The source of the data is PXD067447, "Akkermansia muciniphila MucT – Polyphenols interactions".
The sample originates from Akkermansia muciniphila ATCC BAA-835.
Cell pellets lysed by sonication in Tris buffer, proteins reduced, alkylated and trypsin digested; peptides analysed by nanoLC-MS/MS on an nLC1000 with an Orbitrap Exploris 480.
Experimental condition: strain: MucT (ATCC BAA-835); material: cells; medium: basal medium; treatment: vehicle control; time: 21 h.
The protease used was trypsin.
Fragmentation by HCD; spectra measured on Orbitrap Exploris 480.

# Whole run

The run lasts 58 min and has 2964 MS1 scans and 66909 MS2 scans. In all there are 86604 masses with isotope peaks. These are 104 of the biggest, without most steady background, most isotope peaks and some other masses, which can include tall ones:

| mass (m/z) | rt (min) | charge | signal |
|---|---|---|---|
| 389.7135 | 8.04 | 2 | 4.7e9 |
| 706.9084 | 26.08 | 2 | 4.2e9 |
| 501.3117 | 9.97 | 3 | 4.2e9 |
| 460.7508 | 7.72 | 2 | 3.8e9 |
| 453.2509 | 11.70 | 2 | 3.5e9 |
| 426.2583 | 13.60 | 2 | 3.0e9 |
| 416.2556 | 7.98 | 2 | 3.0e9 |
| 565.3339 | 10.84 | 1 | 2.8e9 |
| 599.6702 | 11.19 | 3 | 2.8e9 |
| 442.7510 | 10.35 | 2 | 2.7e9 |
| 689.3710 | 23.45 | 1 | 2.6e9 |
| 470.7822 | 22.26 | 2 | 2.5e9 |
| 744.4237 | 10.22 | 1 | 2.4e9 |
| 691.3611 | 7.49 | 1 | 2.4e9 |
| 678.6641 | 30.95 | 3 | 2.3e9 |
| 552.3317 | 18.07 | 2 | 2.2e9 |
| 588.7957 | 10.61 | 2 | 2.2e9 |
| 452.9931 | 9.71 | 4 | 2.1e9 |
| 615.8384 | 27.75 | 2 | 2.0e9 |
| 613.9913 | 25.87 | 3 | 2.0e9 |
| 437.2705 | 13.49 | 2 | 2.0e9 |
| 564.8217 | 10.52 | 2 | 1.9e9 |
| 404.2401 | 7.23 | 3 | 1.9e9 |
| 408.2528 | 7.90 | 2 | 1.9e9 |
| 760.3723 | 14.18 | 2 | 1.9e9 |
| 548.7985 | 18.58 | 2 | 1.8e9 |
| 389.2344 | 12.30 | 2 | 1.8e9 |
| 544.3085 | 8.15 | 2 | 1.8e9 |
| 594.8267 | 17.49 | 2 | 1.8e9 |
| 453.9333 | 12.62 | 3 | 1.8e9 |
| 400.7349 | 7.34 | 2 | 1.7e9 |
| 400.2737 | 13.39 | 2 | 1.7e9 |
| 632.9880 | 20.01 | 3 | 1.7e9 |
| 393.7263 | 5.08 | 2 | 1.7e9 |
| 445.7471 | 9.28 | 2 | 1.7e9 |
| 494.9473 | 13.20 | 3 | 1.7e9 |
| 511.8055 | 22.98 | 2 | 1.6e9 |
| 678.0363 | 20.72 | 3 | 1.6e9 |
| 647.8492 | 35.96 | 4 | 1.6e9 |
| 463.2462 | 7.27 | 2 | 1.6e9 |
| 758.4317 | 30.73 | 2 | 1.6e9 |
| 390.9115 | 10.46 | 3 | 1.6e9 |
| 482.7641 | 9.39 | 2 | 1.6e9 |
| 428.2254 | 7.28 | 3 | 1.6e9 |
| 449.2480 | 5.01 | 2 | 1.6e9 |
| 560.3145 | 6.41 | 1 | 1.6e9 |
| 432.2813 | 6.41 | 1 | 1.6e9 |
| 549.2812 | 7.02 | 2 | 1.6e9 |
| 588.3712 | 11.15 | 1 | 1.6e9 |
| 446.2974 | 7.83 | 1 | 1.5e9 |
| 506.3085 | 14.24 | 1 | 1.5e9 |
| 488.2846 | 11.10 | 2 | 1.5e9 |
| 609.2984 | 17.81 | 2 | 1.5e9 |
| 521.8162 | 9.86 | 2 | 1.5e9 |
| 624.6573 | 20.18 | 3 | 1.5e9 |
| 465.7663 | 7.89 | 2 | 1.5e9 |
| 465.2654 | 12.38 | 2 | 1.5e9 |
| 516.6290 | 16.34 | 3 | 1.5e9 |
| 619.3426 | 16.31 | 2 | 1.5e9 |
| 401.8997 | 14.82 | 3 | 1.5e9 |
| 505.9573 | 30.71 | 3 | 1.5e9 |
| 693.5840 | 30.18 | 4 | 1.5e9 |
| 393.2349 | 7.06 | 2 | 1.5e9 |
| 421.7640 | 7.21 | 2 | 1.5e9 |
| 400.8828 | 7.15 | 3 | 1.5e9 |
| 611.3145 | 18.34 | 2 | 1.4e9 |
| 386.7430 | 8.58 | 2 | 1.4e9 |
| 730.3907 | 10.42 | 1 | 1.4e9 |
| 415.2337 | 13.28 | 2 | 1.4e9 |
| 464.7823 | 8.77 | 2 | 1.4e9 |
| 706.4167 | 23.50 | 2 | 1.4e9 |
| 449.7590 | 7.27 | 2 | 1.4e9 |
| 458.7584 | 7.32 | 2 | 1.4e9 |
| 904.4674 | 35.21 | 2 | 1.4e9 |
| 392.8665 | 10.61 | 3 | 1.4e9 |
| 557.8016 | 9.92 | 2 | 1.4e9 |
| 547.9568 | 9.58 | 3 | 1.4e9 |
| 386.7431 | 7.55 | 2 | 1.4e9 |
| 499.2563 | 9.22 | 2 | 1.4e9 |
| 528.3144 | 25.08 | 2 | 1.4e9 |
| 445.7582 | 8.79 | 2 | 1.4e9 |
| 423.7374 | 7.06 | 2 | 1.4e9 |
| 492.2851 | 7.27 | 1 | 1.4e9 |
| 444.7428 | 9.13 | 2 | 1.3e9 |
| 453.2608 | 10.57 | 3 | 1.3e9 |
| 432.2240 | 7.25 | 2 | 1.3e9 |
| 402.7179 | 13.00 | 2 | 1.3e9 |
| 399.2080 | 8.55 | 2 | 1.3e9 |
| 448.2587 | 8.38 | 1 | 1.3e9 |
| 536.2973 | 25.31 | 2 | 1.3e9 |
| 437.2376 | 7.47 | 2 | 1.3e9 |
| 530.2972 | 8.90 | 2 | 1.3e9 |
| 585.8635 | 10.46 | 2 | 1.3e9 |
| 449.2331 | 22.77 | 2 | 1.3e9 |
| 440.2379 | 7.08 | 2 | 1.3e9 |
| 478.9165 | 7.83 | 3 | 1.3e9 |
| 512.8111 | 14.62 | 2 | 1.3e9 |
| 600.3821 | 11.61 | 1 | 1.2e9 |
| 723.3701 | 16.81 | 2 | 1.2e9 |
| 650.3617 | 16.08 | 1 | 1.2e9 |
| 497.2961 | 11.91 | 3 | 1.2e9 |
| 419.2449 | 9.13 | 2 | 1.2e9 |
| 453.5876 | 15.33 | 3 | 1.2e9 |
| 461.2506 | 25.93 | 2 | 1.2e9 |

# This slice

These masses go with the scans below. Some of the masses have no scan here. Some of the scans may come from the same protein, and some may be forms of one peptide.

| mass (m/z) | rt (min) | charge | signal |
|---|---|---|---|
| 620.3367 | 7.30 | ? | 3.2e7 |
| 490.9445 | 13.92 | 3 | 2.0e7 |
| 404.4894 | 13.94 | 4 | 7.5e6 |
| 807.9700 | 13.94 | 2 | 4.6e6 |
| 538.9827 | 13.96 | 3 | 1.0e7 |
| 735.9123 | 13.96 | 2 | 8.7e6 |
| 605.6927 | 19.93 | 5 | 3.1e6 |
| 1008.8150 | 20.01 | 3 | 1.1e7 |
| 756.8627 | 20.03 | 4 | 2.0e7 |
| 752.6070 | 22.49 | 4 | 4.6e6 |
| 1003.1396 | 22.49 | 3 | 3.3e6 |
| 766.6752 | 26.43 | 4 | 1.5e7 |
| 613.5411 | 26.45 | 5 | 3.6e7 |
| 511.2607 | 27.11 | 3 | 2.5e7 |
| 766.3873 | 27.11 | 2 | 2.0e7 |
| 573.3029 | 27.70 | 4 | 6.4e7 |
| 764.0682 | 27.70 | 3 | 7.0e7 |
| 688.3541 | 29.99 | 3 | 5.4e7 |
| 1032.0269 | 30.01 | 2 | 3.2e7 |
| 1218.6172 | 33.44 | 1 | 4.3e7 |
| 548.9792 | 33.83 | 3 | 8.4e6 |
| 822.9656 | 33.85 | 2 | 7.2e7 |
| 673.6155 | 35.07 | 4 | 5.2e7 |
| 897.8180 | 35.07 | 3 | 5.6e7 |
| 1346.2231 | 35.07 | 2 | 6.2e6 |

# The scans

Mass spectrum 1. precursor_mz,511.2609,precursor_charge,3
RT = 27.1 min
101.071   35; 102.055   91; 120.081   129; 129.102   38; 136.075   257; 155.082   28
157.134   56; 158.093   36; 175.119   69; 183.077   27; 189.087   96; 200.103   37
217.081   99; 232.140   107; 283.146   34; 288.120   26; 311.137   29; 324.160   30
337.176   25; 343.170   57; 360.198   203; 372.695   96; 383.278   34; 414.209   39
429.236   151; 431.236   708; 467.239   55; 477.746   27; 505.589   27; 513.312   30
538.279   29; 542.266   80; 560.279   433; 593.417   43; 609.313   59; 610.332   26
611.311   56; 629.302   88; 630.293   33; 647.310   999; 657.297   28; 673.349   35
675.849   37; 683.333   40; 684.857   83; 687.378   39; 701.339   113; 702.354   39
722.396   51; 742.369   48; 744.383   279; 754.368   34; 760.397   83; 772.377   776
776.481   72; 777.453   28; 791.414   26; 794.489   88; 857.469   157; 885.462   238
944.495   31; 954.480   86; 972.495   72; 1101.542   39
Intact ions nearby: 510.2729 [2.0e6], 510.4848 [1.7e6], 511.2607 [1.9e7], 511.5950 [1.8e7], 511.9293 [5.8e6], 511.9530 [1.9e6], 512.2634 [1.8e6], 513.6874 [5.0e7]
Fragment matches: 175.12 [y1 +R], 232.14 [y2 +G], 360.20 [y3 +Q], 431.24 [y4 +A], 560.28 [y5 +E], 647.31 [y6 +S], 324.16 [y6^2+], 760.40 [y7 +L], 684.86 [y12^2+], 311.14 [b2 +YF], 467.24 [b3 +R], 701.34 [b5 +FS], 772.38 [b6 +A], 885.46 [b7 +L], 972.50 [b8 +S], 1101.54 [b9 +E], 158.09 [y1-NH3], 343.17 [y3-NH3], 414.21 [y4-NH3], 542.27 [y5-H2O], 629.30 [y6-H2O], 675.85 [y12-H2O^2+], 683.33 [b5-H2O], 754.37 [b6-H2O], 954.48 [b8-H2O], 477.75 [b8-H2O^2+], 283.15 [a2], 673.35 [a5], 744.38 [a6], 857.47 [a7], 944.50 [a8], 505.59 [p-NH3^3+], 189.09 [int SE-CO], 200.10 [int AQ], 217.08 [int SE], 288.12 [int SEA], 538.28 [int FRFS], 101.07 [Q immonium], 102.06 [E immonium], 120.08 [F immonium], 136.08 [Y immonium]
First choice: YFRFSALSEAQGR [confident]
Source protein: beta-galactosidase (Amuc_0824, B2UQC2)

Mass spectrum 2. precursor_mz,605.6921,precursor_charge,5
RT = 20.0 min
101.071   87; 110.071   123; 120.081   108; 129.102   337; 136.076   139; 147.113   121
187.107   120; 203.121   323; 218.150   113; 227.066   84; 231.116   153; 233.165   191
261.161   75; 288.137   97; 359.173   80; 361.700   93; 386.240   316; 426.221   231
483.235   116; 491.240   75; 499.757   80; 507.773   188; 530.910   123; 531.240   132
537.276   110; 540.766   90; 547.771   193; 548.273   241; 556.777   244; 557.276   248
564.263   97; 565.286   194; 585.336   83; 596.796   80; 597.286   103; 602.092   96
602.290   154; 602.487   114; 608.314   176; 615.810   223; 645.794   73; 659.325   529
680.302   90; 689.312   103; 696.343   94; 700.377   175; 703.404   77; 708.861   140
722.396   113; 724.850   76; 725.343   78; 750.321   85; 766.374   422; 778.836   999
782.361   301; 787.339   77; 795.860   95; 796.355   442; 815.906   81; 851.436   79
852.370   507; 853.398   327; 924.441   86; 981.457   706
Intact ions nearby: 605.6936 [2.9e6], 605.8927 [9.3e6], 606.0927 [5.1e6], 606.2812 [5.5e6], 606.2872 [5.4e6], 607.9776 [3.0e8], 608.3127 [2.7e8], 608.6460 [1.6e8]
Fragment matches: 147.11 [y1 +K], 218.15 [y2 +A], 386.24 [y4 +PA], 700.38 [y6 +WQ], 507.77 [y9^2+ +GEK], 565.29 [y10^2+ +D], 615.81 [y11^2+ +T], 659.33 [y12^2+ +S], 708.86 [y13^2+ +V], 766.37 [y14^2+ +D], 815.91 [y15^2+ +V], 129.10 [y1-H2O], 556.78 [y10-NH3^2+], 227.07 [b2-NH3], 564.26 [b11-NH3^2+], 645.79 [b12-NH3^2+], 689.31 [b13-NH3^2+], 795.86 [b15-H2O^2+], 796.36 [b15-NH3^2+], 101.07 [a1], 602.09 [p-H2O^5+], 602.29 [p-NH3^5+], 483.24 [int WQPA], 136.08 [Y immonium], 557.28 [y10-NH3^2+ iso1], 602.49 [p-NH3^5+ iso1]
First choice: QDGSSNGRVKDYSVDVSTDGEKWQPAAK [fairly confident]
Source protein: beta-galactosidase (Amuc_0824, B2UQC2)

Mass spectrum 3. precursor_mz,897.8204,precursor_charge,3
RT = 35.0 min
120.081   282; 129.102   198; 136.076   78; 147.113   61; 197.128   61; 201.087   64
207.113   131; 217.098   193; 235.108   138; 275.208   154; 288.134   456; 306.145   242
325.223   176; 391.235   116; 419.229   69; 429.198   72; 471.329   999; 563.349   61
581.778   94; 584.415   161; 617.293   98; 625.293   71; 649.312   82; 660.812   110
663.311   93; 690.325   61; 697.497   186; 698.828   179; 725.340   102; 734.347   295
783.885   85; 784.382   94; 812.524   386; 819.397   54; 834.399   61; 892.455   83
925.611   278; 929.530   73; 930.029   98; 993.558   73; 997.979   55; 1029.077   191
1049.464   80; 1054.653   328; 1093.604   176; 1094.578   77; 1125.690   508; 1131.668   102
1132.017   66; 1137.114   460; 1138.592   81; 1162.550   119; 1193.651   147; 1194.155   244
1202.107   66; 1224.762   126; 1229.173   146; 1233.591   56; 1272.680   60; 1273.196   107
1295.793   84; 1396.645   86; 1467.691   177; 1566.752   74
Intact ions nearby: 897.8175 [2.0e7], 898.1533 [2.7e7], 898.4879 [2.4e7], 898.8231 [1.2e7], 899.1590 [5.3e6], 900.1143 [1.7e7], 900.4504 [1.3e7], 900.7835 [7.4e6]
Fragment matches: 147.11 [y1 +K], 275.21 [y2 +K], 471.33 [y4 +PV], 584.42 [y5 +I], 697.50 [y6 +I], 812.52 [y7 +D], 925.61 [y8 +L], 1054.65 [y9 +E], 1125.69 [y10 +A], 563.35 [y10^2+], 1224.76 [y11 +V], 1295.79 [y12 +A], 929.53 [y17^2+], 993.56 [y18^2+ +Q], 1029.08 [y19^2+ +A], 1093.60 [y20^2+ +E], 1137.11 [y21^2+ +S], 1193.65 [y22^2+ +L], 1229.17 [y23^2+ +A], 1272.68 [y24^2+ +S], 235.11 [b2 +FS], 306.15 [b3 +A], 419.23 [b4 +L], 834.40 [b8], 1162.55 [b11 +GRD], 581.78 [b11^2+], 663.31 [b12^2+ +Y], 1396.65 [b13 +A], 698.83 [b13^2+], 1467.69 [b14 +A], 734.35 [b14^2+], 1566.75 [b15 +V], 783.89 [b15^2+], 819.40 [b16^2+ +A], 997.98 [b19^2+ +ELD], 129.10 [y1-H2O], 217.10 [b2-H2O], 288.13 [b3-H2O], 617.29 [b6-H2O], 690.33 [b13-NH3^2+], 725.34 [b14-H2O^2+], 207.11 [a2], 391.24 [a4], 197.13 [int PV], 201.09 [int EA], 325.22 [int PVK], 429.20 [int AELD], 120.08 [F immonium], 136.08 [Y immonium], 784.38 [b15^2+ iso1], 930.03 [y17^2+ iso1], 1194.16 [y22^2+ iso1]
First choice: FSALSEAQGRDYAAVAELDIIPVKK [confident]
Source protein: beta-galactosidase (Amuc_0824, B2UQC2)

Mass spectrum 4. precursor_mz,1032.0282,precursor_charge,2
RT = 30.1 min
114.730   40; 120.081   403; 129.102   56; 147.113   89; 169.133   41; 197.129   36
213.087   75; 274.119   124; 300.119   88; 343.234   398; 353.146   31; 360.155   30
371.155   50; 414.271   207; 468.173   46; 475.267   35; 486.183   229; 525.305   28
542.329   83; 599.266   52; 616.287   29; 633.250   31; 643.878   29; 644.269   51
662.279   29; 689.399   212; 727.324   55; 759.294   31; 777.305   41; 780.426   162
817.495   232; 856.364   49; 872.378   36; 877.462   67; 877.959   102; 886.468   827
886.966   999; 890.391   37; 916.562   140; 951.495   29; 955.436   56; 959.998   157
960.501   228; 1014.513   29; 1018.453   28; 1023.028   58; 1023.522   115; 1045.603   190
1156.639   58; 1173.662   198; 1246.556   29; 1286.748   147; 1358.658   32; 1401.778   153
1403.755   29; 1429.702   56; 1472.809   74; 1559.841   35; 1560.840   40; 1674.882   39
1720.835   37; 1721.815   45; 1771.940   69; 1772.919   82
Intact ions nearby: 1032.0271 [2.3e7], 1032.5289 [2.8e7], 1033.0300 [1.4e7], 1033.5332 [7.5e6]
Fragment matches: 147.11 [y1 +K], 343.23 [y3 +PV], 414.27 [y4 +A], 542.33 [y5 +Q], 689.40 [y6 +F], 817.50 [y7 +K], 916.56 [y8 +V], 1045.60 [y9 +E], 1173.66 [y10 +Q], 1286.75 [y11 +L], 643.88 [y11^2+], 1401.78 [y12 +D], 1472.81 [y13 +A], 1559.84 [y14 +S], 780.43 [y14^2+], 1674.88 [y15 +D], 1771.94 [y16 +P], 886.47 [y16^2+], 960.00 [y17^2+ +F], 662.28 [b7], 777.31 [b8 +D], 890.39 [b9 +L], 1018.45 [b10 +Q], 1246.56 [b12 +EV], 129.10 [y1-H2O], 525.31 [y5-NH3], 1156.64 [y10-NH3], 877.46 [y16-H2O^2+], 877.96 [y16-NH3^2+], 951.50 [y17-NH3^2+], 274.12 [b3-H2O], 644.27 [b7-H2O], 759.29 [b8-H2O], 872.38 [b9-H2O], 1023.03 [p-H2O^2+], 1023.52 [p-NH3^2+], 169.13 [int PV-CO], 197.13 [int PV], 213.09 [int PD], 300.12 [int PDS], 360.16 [int FPD], 371.16 [int PDSA], 475.27 [int KFQA], 486.18 [int PDSAD], 599.27 [int PDSADL], 120.08 [F immonium], 886.97 [y16^2+ iso1], 960.50 [y17^2+ iso1], 1560.84 [y14 iso1]
First choice: GSFPDSADLQEVKFQAPVK [confident]
Source protein: beta-galactosidase (Amuc_0824, B2UQC2)

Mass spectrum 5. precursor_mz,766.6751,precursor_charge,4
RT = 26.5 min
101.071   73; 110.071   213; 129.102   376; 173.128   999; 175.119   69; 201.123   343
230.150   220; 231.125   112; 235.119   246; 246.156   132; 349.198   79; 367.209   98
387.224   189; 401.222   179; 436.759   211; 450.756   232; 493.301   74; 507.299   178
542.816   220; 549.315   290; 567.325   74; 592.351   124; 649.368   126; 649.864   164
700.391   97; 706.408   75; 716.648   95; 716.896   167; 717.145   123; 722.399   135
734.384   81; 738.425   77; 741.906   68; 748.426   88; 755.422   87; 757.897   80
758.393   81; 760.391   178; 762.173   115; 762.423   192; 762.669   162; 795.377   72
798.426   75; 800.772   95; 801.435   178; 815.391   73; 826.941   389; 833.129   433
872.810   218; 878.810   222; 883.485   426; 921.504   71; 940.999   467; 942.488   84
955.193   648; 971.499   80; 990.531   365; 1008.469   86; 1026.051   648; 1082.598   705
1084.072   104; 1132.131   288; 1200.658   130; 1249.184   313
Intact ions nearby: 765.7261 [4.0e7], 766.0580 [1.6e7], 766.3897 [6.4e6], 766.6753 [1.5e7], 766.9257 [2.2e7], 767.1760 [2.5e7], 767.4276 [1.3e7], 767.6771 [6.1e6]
Fragment matches: 175.12 [y1 +R], 649.37 [y5], 734.38 [y12^2+], 798.43 [y13^2+ +K], 826.94 [y14^2+ +G], 883.49 [y15^2+ +L], 941.00 [y16^2+ +D], 990.53 [y17^2+ +V], 1026.05 [y18^2+ +A], 1082.60 [y19^2+ +L], 1132.13 [y20^2+ +V], 1200.66 [y21^2+ +H], 800.77 [y21^3+], 1249.18 [y22^2+ +P], 833.13 [y22^3+], 878.81 [y23^3+ +H], 921.50 [y24^3+ +K], 955.19 [y25^3+ +T], 716.65 [y25^4+], 201.12 [b2 +TV], 567.33 [b5 +TKH], 801.44 [b7 +PH], 401.22 [b7^2+], 450.76 [b8^2+ +V], 507.30 [b9^2+ +L], 542.82 [b10^2+ +A], 592.35 [b11^2+ +V], 649.86 [b12^2+ +D], 706.41 [b13^2+ +L], 549.32 [b5-H2O], 173.13 [a2], 762.17 [p-H2O^4+], 762.42 [p-NH3^4+], 230.15 [int TK], 235.12 [int HP], 349.20 [int TKH-H2O], 367.21 [int TKH], 110.07 [H immonium], 716.90 [y25^4+ iso1], 717.15 [y25^4+ iso2], 762.67 [p-NH3^4+ iso1]
First choice: TVTKHPHVLAVDLGKEREFSGITYLPR [confident]
Source protein: beta-galactosidase (Amuc_0824, B2UQC2)

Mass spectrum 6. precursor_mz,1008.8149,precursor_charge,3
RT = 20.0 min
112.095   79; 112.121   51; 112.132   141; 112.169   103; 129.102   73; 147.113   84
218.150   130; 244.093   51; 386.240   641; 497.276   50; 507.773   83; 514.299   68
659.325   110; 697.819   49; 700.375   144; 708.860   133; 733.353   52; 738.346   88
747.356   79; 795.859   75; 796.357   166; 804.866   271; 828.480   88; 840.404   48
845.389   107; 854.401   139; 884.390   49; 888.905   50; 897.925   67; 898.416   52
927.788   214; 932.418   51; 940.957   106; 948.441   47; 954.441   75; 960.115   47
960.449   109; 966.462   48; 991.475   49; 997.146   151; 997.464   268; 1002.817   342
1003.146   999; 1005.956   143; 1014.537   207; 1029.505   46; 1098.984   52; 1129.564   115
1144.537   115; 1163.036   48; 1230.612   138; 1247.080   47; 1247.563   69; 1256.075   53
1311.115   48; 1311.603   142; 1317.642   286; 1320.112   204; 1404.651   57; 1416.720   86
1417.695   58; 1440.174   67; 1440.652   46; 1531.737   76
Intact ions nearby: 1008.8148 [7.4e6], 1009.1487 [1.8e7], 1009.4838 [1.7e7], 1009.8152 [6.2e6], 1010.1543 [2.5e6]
The same neutral mass as scan 2, at another charge and at about the same time. The peaks in common include that scan's y1, y2, y4, y6, y9^2+, y12^2+ and y13^2+.
Fragment matches: 147.11 [y1 +K], 218.15 [y2 +A], 386.24 [y4 +PA], 514.30 [y5 +Q], 700.38 [y6 +W], 828.48 [y7 +K], 1014.54 [y9 +GE], 507.77 [y9^2+], 1129.56 [y10 +D], 1230.61 [y11 +T], 1317.64 [y12 +S], 659.33 [y12^2+], 1416.72 [y13 +V], 708.86 [y13^2+], 1531.74 [y14 +D], 940.96 [y17^2+ +YSV], 927.79 [y26^3+], 244.09 [b2 +QD], 1029.51 [b10], 1144.54 [b11 +D], 697.82 [b13^2+ +YS], 747.36 [b14^2+ +V], 804.87 [b15^2+ +D], 854.40 [b16^2+ +V], 897.93 [b17^2+ +S], 948.44 [b18^2+ +T], 1005.96 [b19^2+ +D], 1098.98 [b21^2+ +GE], 1163.04 [b22^2+ +K], 1256.08 [b23^2+ +W], 1320.11 [b24^2+ +Q], 129.10 [y1-H2O], 497.28 [y5-NH3], 1440.17 [y27-NH3^2+], 884.39 [b9-NH3], 738.35 [b14-H2O^2+], 795.86 [b15-H2O^2+], 796.36 [b15-NH3^2+], 845.39 [b16-H2O^2+], 888.91 [b17-H2O^2+], 1247.08 [b23-H2O^2+], 1247.56 [b23-NH3^2+], 1002.82 [p-H2O^3+], 1003.15 [p-NH3^3+]
First choice: QDGSSNGRVKDYSVDVSTDGEKWQPAAK [confident]
Source protein: beta-galactosidase (Amuc_0824, B2UQC2)

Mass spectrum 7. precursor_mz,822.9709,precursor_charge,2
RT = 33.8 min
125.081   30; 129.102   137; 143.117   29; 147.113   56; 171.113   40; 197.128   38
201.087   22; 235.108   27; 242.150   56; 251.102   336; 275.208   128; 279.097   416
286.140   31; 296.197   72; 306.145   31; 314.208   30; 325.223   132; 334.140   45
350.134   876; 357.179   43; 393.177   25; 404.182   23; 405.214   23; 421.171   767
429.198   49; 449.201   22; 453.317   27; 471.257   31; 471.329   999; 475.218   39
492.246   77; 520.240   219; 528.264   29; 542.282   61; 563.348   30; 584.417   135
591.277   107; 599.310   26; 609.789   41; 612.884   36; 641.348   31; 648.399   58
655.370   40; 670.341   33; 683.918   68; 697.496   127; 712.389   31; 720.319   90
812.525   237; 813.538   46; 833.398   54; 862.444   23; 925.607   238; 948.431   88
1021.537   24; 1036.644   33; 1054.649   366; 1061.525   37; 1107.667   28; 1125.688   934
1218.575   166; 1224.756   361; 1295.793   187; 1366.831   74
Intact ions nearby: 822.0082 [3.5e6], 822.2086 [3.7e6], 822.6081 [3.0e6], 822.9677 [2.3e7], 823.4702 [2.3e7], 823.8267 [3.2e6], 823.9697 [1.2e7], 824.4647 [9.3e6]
Against scan 3, this peptide measures about 1046.51 Da lighter. Shared peaks include that scan's y6, y7, y8, y9, y10, y10^2+, y11 and y12. Shifted by that mass: scan 3's b13 to 350.13 (b3 here), b14 to 421.17 (b4 here), b15 to 520.24 (b5 here).
Fragment matches: 147.11 [y1 +K], 275.21 [y2 +K], 471.33 [y4 +PV], 584.42 [y5 +I], 697.50 [y6 +I], 812.53 [y7 +D], 925.61 [y8 +L], 1054.65 [y9 +E], 1125.69 [y10 +A], 563.35 [y10^2+], 1224.76 [y11 +V], 612.88 [y11^2+], 1295.79 [y12 +A], 648.40 [y12^2+], 1366.83 [y13 +A], 683.92 [y13^2+], 279.10 [b2 +DY], 350.13 [b3 +A], 421.17 [b4 +A], 520.24 [b5 +V], 591.28 [b6 +A], 720.32 [b7 +E], 833.40 [b8 +L], 948.43 [b9 +D], 129.10 [y1-H2O], 453.32 [y4-H2O], 1036.64 [y9-H2O], 1107.67 [y10-H2O], 251.10 [a2], 393.18 [a4], 492.25 [a5], 143.12 [int AV-CO], 171.11 [int AV], 197.13 [int PV], 201.09 [int AE], 235.11 [int YA], 242.15 [int AAV], 306.15 [int YAA], 325.22 [int PVK], 405.21 [int YAAV], 429.20 [int AELD]
First choice: DYAAVAELDIIPVKK [fairly confident]
Source protein: beta-galactosidase (Amuc_0824, B2UQC2)

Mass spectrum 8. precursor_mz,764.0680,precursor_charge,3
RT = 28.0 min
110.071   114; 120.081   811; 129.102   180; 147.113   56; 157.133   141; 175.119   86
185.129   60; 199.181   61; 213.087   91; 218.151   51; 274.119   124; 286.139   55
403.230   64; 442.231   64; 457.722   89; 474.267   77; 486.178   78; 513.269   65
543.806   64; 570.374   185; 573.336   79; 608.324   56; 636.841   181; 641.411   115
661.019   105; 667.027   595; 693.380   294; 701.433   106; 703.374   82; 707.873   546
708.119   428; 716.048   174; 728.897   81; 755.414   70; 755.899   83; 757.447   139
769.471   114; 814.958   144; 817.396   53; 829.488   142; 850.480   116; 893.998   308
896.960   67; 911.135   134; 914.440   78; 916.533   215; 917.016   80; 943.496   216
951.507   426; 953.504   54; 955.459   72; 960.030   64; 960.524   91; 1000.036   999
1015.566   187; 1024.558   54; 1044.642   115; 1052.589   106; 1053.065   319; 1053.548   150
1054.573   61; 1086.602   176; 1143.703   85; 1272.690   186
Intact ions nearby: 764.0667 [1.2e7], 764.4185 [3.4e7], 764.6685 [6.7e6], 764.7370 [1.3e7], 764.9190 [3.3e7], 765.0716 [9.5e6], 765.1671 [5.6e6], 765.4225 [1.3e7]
Compared with scan 4, the neutral mass is about 227.14 Da heavier. Moved by the same mass: that scan's y3 to 570.37 (y5 here), y4 to 641.41 (y6 here), y5 to 769.47 (y7 here), y6 to 916.53 (y8 here), y7 to 1044.64 (y9 here).
Fragment matches: 175.12 [y1 +R], 570.37 [y5], 641.41 [y6 +A], 769.47 [y7 +Q], 916.53 [y8 +F], 1044.64 [y9 +K], 1143.70 [y10 +V], 757.45 [y13^2+ +LQE], 814.96 [y14^2+ +D], 850.48 [y15^2+ +A], 894.00 [y16^2+ +S], 951.51 [y17^2+ +D], 1000.04 [y18^2+ +P], 667.03 [y18^3+], 716.05 [y19^3+ +F], 274.12 [b3-H2O], 120.08 [F immonium]
First choice: GSFPDSADLQEVKFQAPVKAR [confident]
Source protein: beta-galactosidase (Amuc_0824, B2UQC2)
Probable second peptide in the scan: AALGEAWQKVANAAK (2+), giving 147.11 [y1], 218.15 [y2], 403.23 [y4], 442.23 [b5], 474.27 [y5], 513.27 [b6], 573.34 [y6], 701.43 [y7], 829.49 [y8], 1015.57 [y9], 1054.57 [b10], 1086.60 [y10]

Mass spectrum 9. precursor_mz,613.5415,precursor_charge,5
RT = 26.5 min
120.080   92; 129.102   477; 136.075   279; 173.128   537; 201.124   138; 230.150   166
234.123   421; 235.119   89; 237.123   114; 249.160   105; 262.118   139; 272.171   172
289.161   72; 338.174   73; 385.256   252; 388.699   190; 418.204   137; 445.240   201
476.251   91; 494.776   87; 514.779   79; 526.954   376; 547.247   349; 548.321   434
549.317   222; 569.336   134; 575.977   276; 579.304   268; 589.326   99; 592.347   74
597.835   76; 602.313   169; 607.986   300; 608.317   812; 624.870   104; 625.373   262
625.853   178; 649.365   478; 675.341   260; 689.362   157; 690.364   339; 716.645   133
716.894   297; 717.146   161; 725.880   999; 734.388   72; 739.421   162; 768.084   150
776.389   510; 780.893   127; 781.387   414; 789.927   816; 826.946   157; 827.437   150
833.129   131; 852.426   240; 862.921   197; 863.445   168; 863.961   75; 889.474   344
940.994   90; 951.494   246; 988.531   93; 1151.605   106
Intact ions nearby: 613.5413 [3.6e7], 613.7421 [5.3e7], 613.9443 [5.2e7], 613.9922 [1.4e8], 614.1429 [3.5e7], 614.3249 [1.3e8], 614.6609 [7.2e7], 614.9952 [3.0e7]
The same neutral mass as scan 5, at another charge and at about the same time. Shared peaks include that scan's b2, b11^2+, y5, y12^2+, y14^2+, y16^2+ and y22^3+.
Fragment matches: 272.17 [y2 +PR], 385.26 [y3 +L], 548.32 [y4 +Y], 649.37 [y5 +T], 734.39 [y12^2+], 826.95 [y14^2+ +GK], 589.33 [y15^3+ +L], 940.99 [y16^2+ +D], 833.13 [y22^3+], 201.12 [b2 +TV], 592.35 [b11^2+], 1151.61 [b21^2+], 768.08 [b21^3+], 889.47 [y8-NH3], 445.24 [y8-NH3^2+], 725.88 [y12-NH3^2+], 789.93 [y13-NH3^2+], 549.32 [b5-H2O], 173.13 [a2], 120.08 [F immonium], 136.08 [Y immonium]
First choice: TVTKHPHVLAVDLGKEREFSGITYLPR [fairly confident]
Source protein: beta-galactosidase (Amuc_0824, B2UQC2)
Probable second peptide in the scan: NFKAEVYVLTKEEGGR (3+), giving 262.12 [b2], 289.16 [y3], 418.20 [y4], 547.25 [y5], 675.34 [y6], 689.36 [b6], 776.39 [y7], 852.43 [b7], 951.49 [b8]

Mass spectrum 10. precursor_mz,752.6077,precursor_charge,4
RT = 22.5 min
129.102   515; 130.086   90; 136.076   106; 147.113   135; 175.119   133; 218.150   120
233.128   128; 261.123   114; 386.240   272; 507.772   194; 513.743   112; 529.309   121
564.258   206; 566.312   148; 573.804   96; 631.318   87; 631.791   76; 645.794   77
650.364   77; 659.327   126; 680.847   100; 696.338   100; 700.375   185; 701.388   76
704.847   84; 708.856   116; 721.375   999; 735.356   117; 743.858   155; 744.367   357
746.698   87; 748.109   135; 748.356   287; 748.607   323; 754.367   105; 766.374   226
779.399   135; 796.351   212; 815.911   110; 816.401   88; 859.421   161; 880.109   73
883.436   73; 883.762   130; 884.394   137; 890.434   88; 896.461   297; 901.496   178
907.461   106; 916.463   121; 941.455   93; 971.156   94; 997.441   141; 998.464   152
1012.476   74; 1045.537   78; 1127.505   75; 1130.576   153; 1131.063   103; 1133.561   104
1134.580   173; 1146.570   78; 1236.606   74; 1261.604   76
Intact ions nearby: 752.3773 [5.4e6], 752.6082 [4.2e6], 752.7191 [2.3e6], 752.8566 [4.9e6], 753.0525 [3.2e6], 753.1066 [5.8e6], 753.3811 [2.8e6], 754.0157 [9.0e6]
Relative to scan 6, the neutral mass is about 17.02 Da lighter. The peaks in common include scan 6's y1, y2, y4, y6, y9^2+, y12^2+ and y13^2+. Moved by the same mass, divided by the ion's charge: scan 6's b10 to 1012.48, b11 to 1127.51, b15^2+ to 796.35, b19^2+ to 997.44.
Fragment matches: 147.11 [y1 +K], 218.15 [y2 +A], 386.24 [y4 +PA], 700.38 [y6 +WQ], 507.77 [y9^2+ +GEK], 659.33 [y12^2+ +STD], 708.86 [y13^2+ +V], 766.37 [y14^2+ +D], 815.91 [y15^2+ +V], 859.42 [y16^2+ +S], 998.46 [y18^2+ +DY], 884.39 [b9], 1012.48 [b10 +K], 1127.51 [b11 +D], 564.26 [b11^2+], 645.79 [b12^2+ +Y], 796.35 [b15^2+ +SVD], 997.44 [b19^2+], 129.10 [y1-H2O], 130.09 [y1-NH3], 748.11 [p-H2O^4+], 748.36 [p-NH3^4+], 136.08 [Y immonium], 748.61 [p-NH3^4+ iso1]
First choice: [-17.0265]-QDGSSNGRVKDYSVDVSTDGEKWQPAAK [fairly confident]
Source protein: beta-galactosidase (Amuc_0824, B2UQC2)

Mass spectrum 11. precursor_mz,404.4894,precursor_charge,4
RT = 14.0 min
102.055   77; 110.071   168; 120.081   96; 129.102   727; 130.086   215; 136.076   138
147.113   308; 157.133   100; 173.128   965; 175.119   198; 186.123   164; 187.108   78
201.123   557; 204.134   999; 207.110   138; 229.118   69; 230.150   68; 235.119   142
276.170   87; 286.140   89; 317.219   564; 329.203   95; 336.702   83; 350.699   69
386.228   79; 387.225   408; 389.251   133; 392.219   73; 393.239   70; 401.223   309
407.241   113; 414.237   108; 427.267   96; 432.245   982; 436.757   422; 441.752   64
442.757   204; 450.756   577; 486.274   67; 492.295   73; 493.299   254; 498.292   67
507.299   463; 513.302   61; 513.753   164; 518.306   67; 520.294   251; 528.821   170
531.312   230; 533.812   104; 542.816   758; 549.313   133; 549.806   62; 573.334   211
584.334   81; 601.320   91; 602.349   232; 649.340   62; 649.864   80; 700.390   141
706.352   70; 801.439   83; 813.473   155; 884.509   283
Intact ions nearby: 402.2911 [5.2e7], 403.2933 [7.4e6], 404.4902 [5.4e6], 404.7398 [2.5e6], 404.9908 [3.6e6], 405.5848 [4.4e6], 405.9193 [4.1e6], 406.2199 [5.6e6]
Compared with scan 5, this peptide measures about 1448.74 Da lighter. Shared peaks include scan 5's b2, b7, b7^2+, b8^2+, b9^2+, b10^2+ and b12^2+.
Fragment matches: 147.11 [y1 +K], 204.13 [y2 +G], 317.22 [y3 +L], 432.25 [y4 +D], 531.31 [y5 +V], 602.35 [y6 +A], 201.12 [b2 +TV], 801.44 [b7], 401.22 [b7^2+], 450.76 [b8^2+ +V], 507.30 [b9^2+ +L], 542.82 [b10^2+ +A], 649.86 [b12^2+ +VD], 129.10 [y1-H2O], 130.09 [y1-NH3], 186.12 [y2-H2O], 187.11 [y2-NH3], 414.24 [y4-H2O], 513.30 [y5-H2O], 549.31 [b5-H2O], 392.22 [b7-H2O^2+], 441.75 [b8-H2O^2+], 498.29 [b9-H2O^2+], 533.81 [b10-H2O^2+], 173.13 [a2], 229.12 [int DL], 230.15 [int TK], 235.12 [int HP], 286.14 [int AVD], 518.31 [int PHVLA], 110.07 [H immonium]
First choice: TVTKHPHVLAVDLGK [confident]
Source protein: beta-galactosidase (Amuc_0824, B2UQC2)

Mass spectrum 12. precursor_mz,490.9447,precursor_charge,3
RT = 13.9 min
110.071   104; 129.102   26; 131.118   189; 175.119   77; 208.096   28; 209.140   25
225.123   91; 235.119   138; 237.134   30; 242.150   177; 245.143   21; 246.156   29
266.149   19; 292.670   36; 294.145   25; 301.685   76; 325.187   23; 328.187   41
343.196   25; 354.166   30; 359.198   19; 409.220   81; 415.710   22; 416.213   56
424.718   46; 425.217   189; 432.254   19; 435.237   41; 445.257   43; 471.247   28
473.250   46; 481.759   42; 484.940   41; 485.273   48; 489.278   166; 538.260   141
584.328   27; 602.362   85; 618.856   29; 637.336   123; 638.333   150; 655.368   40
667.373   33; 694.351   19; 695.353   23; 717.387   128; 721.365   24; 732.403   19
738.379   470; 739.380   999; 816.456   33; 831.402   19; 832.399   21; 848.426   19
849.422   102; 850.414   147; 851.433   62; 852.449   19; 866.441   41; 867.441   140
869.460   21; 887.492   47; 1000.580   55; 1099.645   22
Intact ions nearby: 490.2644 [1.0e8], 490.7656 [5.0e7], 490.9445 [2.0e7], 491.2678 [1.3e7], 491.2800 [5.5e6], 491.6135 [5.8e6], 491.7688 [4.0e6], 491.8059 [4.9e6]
Fragment matches: 175.12 [y1 +R], 432.25 [y3 +KE], 489.28 [y4 +G], 245.14 [y4^2+], 602.36 [y5 +L], 301.69 [y5^2+], 717.39 [y6 +D], 359.20 [y6^2+], 816.46 [y7 +V], 887.49 [y8 +A], 1000.58 [y9 +L], 1099.65 [y10 +V], 618.86 [y11^2+ +H], 445.26 [y12^3+ +P], 235.12 [b2 +HP], 471.25 [b4 +HV], 584.33 [b5 +L], 292.67 [b5^2+], 655.37 [b6 +A], 328.19 [b6^2+], 869.46 [b8 +VD], 435.24 [b8^2+], 354.17 [b3-H2O], 484.94 [p-H2O^3+], 485.27 [p-NH3^3+], 110.07 [H immonium]
First choice: HPHVLAVDLGKER [confident]
Source protein: beta-galactosidase (Amuc_0824, B2UQC2)
Probable second peptide in the scan: IQTVEYAR (2+), giving 242.15 [b2], 246.16 [y2], 343.20 [b3], 409.22 [y3], 538.26 [y4], 738.38 [y6], 866.44 [y7]

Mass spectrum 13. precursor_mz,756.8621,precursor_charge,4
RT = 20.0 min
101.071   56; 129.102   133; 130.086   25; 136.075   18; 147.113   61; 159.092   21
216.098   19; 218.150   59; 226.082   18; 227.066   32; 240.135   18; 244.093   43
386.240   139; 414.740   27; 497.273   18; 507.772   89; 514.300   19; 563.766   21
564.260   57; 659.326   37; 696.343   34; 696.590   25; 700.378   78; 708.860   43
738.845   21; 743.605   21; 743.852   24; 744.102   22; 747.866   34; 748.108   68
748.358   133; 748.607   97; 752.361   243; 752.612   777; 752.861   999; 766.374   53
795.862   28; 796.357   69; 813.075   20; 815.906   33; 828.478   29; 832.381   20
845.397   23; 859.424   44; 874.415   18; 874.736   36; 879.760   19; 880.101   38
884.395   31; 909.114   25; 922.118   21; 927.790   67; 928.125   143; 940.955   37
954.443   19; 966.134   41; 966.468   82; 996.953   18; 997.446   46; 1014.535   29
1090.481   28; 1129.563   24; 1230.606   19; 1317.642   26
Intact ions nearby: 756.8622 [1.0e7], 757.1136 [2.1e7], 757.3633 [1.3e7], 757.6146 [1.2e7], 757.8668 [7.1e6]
The same neutral mass as scan 6, at another charge and at about the same time. Recurring here: that scan's y9^2+, y10, y11, y12, y12^2+, y13^2+, y17^2+ and y26^3+.
Fragment matches: 147.11 [y1 +K], 218.15 [y2 +A], 386.24 [y4 +PA], 514.30 [y5 +Q], 700.38 [y6 +W], 828.48 [y7 +K], 414.74 [y7^2+], 1014.54 [y9 +GE], 507.77 [y9^2+], 1129.56 [y10 +D], 1230.61 [y11 +T], 1317.64 [y12 +S], 659.33 [y12^2+], 708.86 [y13^2+ +V], 766.37 [y14^2+ +D], 815.91 [y15^2+ +V], 859.42 [y16^2+ +S], 940.96 [y17^2+ +Y], 927.79 [y26^3+], 966.13 [y27^3+ +D], 244.09 [b2 +QD], 129.10 [y1-H2O], 130.09 [y1-NH3], 497.27 [y5-NH3], 226.08 [b2-H2O], 227.07 [b2-NH3], 563.77 [b11-H2O^2+], 564.26 [b11-NH3^2+], 738.85 [b14-NH3^2+], 795.86 [b15-H2O^2+], 796.36 [b15-NH3^2+], 845.40 [b16-H2O^2+], 996.95 [b19-H2O^2+], 997.45 [b19-NH3^2+], 1090.48 [b21-NH3^2+], 101.07 [a1], 216.10 [a2], 752.36 [p-H2O^4+], 752.61 [p-NH3^4+], 240.14 [int PAA], 136.08 [Y immonium], 159.09 [W immonium], 752.86 [p-NH3^4+ iso1], 928.13 [y26^3+ iso1], 966.47 [y27^3+ iso1]
First choice: QDGSSNGRVKDYSVDVSTDGEKWQPAAK [confident]
Source protein: beta-galactosidase (Amuc_0824, B2UQC2)

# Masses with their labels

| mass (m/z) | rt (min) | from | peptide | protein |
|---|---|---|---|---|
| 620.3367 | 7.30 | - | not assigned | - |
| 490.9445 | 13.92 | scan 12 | HPHVLAVDLGKER | beta-galactosidase (B2UQC2) |
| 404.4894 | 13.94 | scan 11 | TVTKHPHVLAVDLGK | beta-galactosidase (B2UQC2) |
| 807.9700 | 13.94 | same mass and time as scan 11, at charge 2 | TVTKHPHVLAVDLGK | beta-galactosidase (B2UQC2) |
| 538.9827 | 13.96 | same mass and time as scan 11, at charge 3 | TVTKHPHVLAVDLGK | beta-galactosidase (B2UQC2) |
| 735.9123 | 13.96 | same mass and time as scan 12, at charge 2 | HPHVLAVDLGKER | beta-galactosidase (B2UQC2) |
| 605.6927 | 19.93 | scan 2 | QDGSSNGRVKDYSVDVSTDGEKWQPAAK | beta-galactosidase (B2UQC2) |
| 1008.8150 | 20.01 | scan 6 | QDGSSNGRVKDYSVDVSTDGEKWQPAAK | beta-galactosidase (B2UQC2) |
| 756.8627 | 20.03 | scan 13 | QDGSSNGRVKDYSVDVSTDGEKWQPAAK | beta-galactosidase (B2UQC2) |
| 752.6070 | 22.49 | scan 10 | [-17.0265]-QDGSSNGRVKDYSVDVSTDGEKWQPAAK | beta-galactosidase (B2UQC2) |
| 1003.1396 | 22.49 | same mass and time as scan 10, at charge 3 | [-17.0265]-QDGSSNGRVKDYSVDVSTDGEKWQPAAK | beta-galactosidase (B2UQC2) |
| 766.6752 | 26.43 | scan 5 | TVTKHPHVLAVDLGKEREFSGITYLPR | beta-galactosidase (B2UQC2) |
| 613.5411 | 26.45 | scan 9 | TVTKHPHVLAVDLGKEREFSGITYLPR | beta-galactosidase (B2UQC2) |
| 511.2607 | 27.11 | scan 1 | YFRFSALSEAQGR | beta-galactosidase (B2UQC2) |
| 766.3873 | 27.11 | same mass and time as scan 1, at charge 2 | YFRFSALSEAQGR | beta-galactosidase (B2UQC2) |
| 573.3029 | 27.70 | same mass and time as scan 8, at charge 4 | GSFPDSADLQEVKFQAPVKAR | beta-galactosidase (B2UQC2) |
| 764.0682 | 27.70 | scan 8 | GSFPDSADLQEVKFQAPVKAR | beta-galactosidase (B2UQC2) |
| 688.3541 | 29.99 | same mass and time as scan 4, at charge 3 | GSFPDSADLQEVKFQAPVK | beta-galactosidase (B2UQC2) |
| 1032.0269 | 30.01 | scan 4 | GSFPDSADLQEVKFQAPVK | beta-galactosidase (B2UQC2) |
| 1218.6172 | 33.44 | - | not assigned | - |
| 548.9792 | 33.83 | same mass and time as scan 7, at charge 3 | DYAAVAELDIIPVKK | beta-galactosidase (B2UQC2) |
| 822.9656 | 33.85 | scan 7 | DYAAVAELDIIPVKK | beta-galactosidase (B2UQC2) |
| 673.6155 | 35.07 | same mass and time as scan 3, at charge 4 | FSALSEAQGRDYAAVAELDIIPVKK | beta-galactosidase (B2UQC2) |
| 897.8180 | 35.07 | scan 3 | FSALSEAQGRDYAAVAELDIIPVKK | beta-galactosidase (B2UQC2) |
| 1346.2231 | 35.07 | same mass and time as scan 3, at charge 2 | FSALSEAQGRDYAAVAELDIIPVKK | beta-galactosidase (B2UQC2) |

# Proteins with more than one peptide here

- Scans 1, 2, 3, 4, 5, 6, 7, 8, 9, 10, 11, 12 and 13: 9 peptides of beta-galactosidase (Amuc_0824, B2UQC2). These scans cover residues 1161-1264 of its 1264 residues.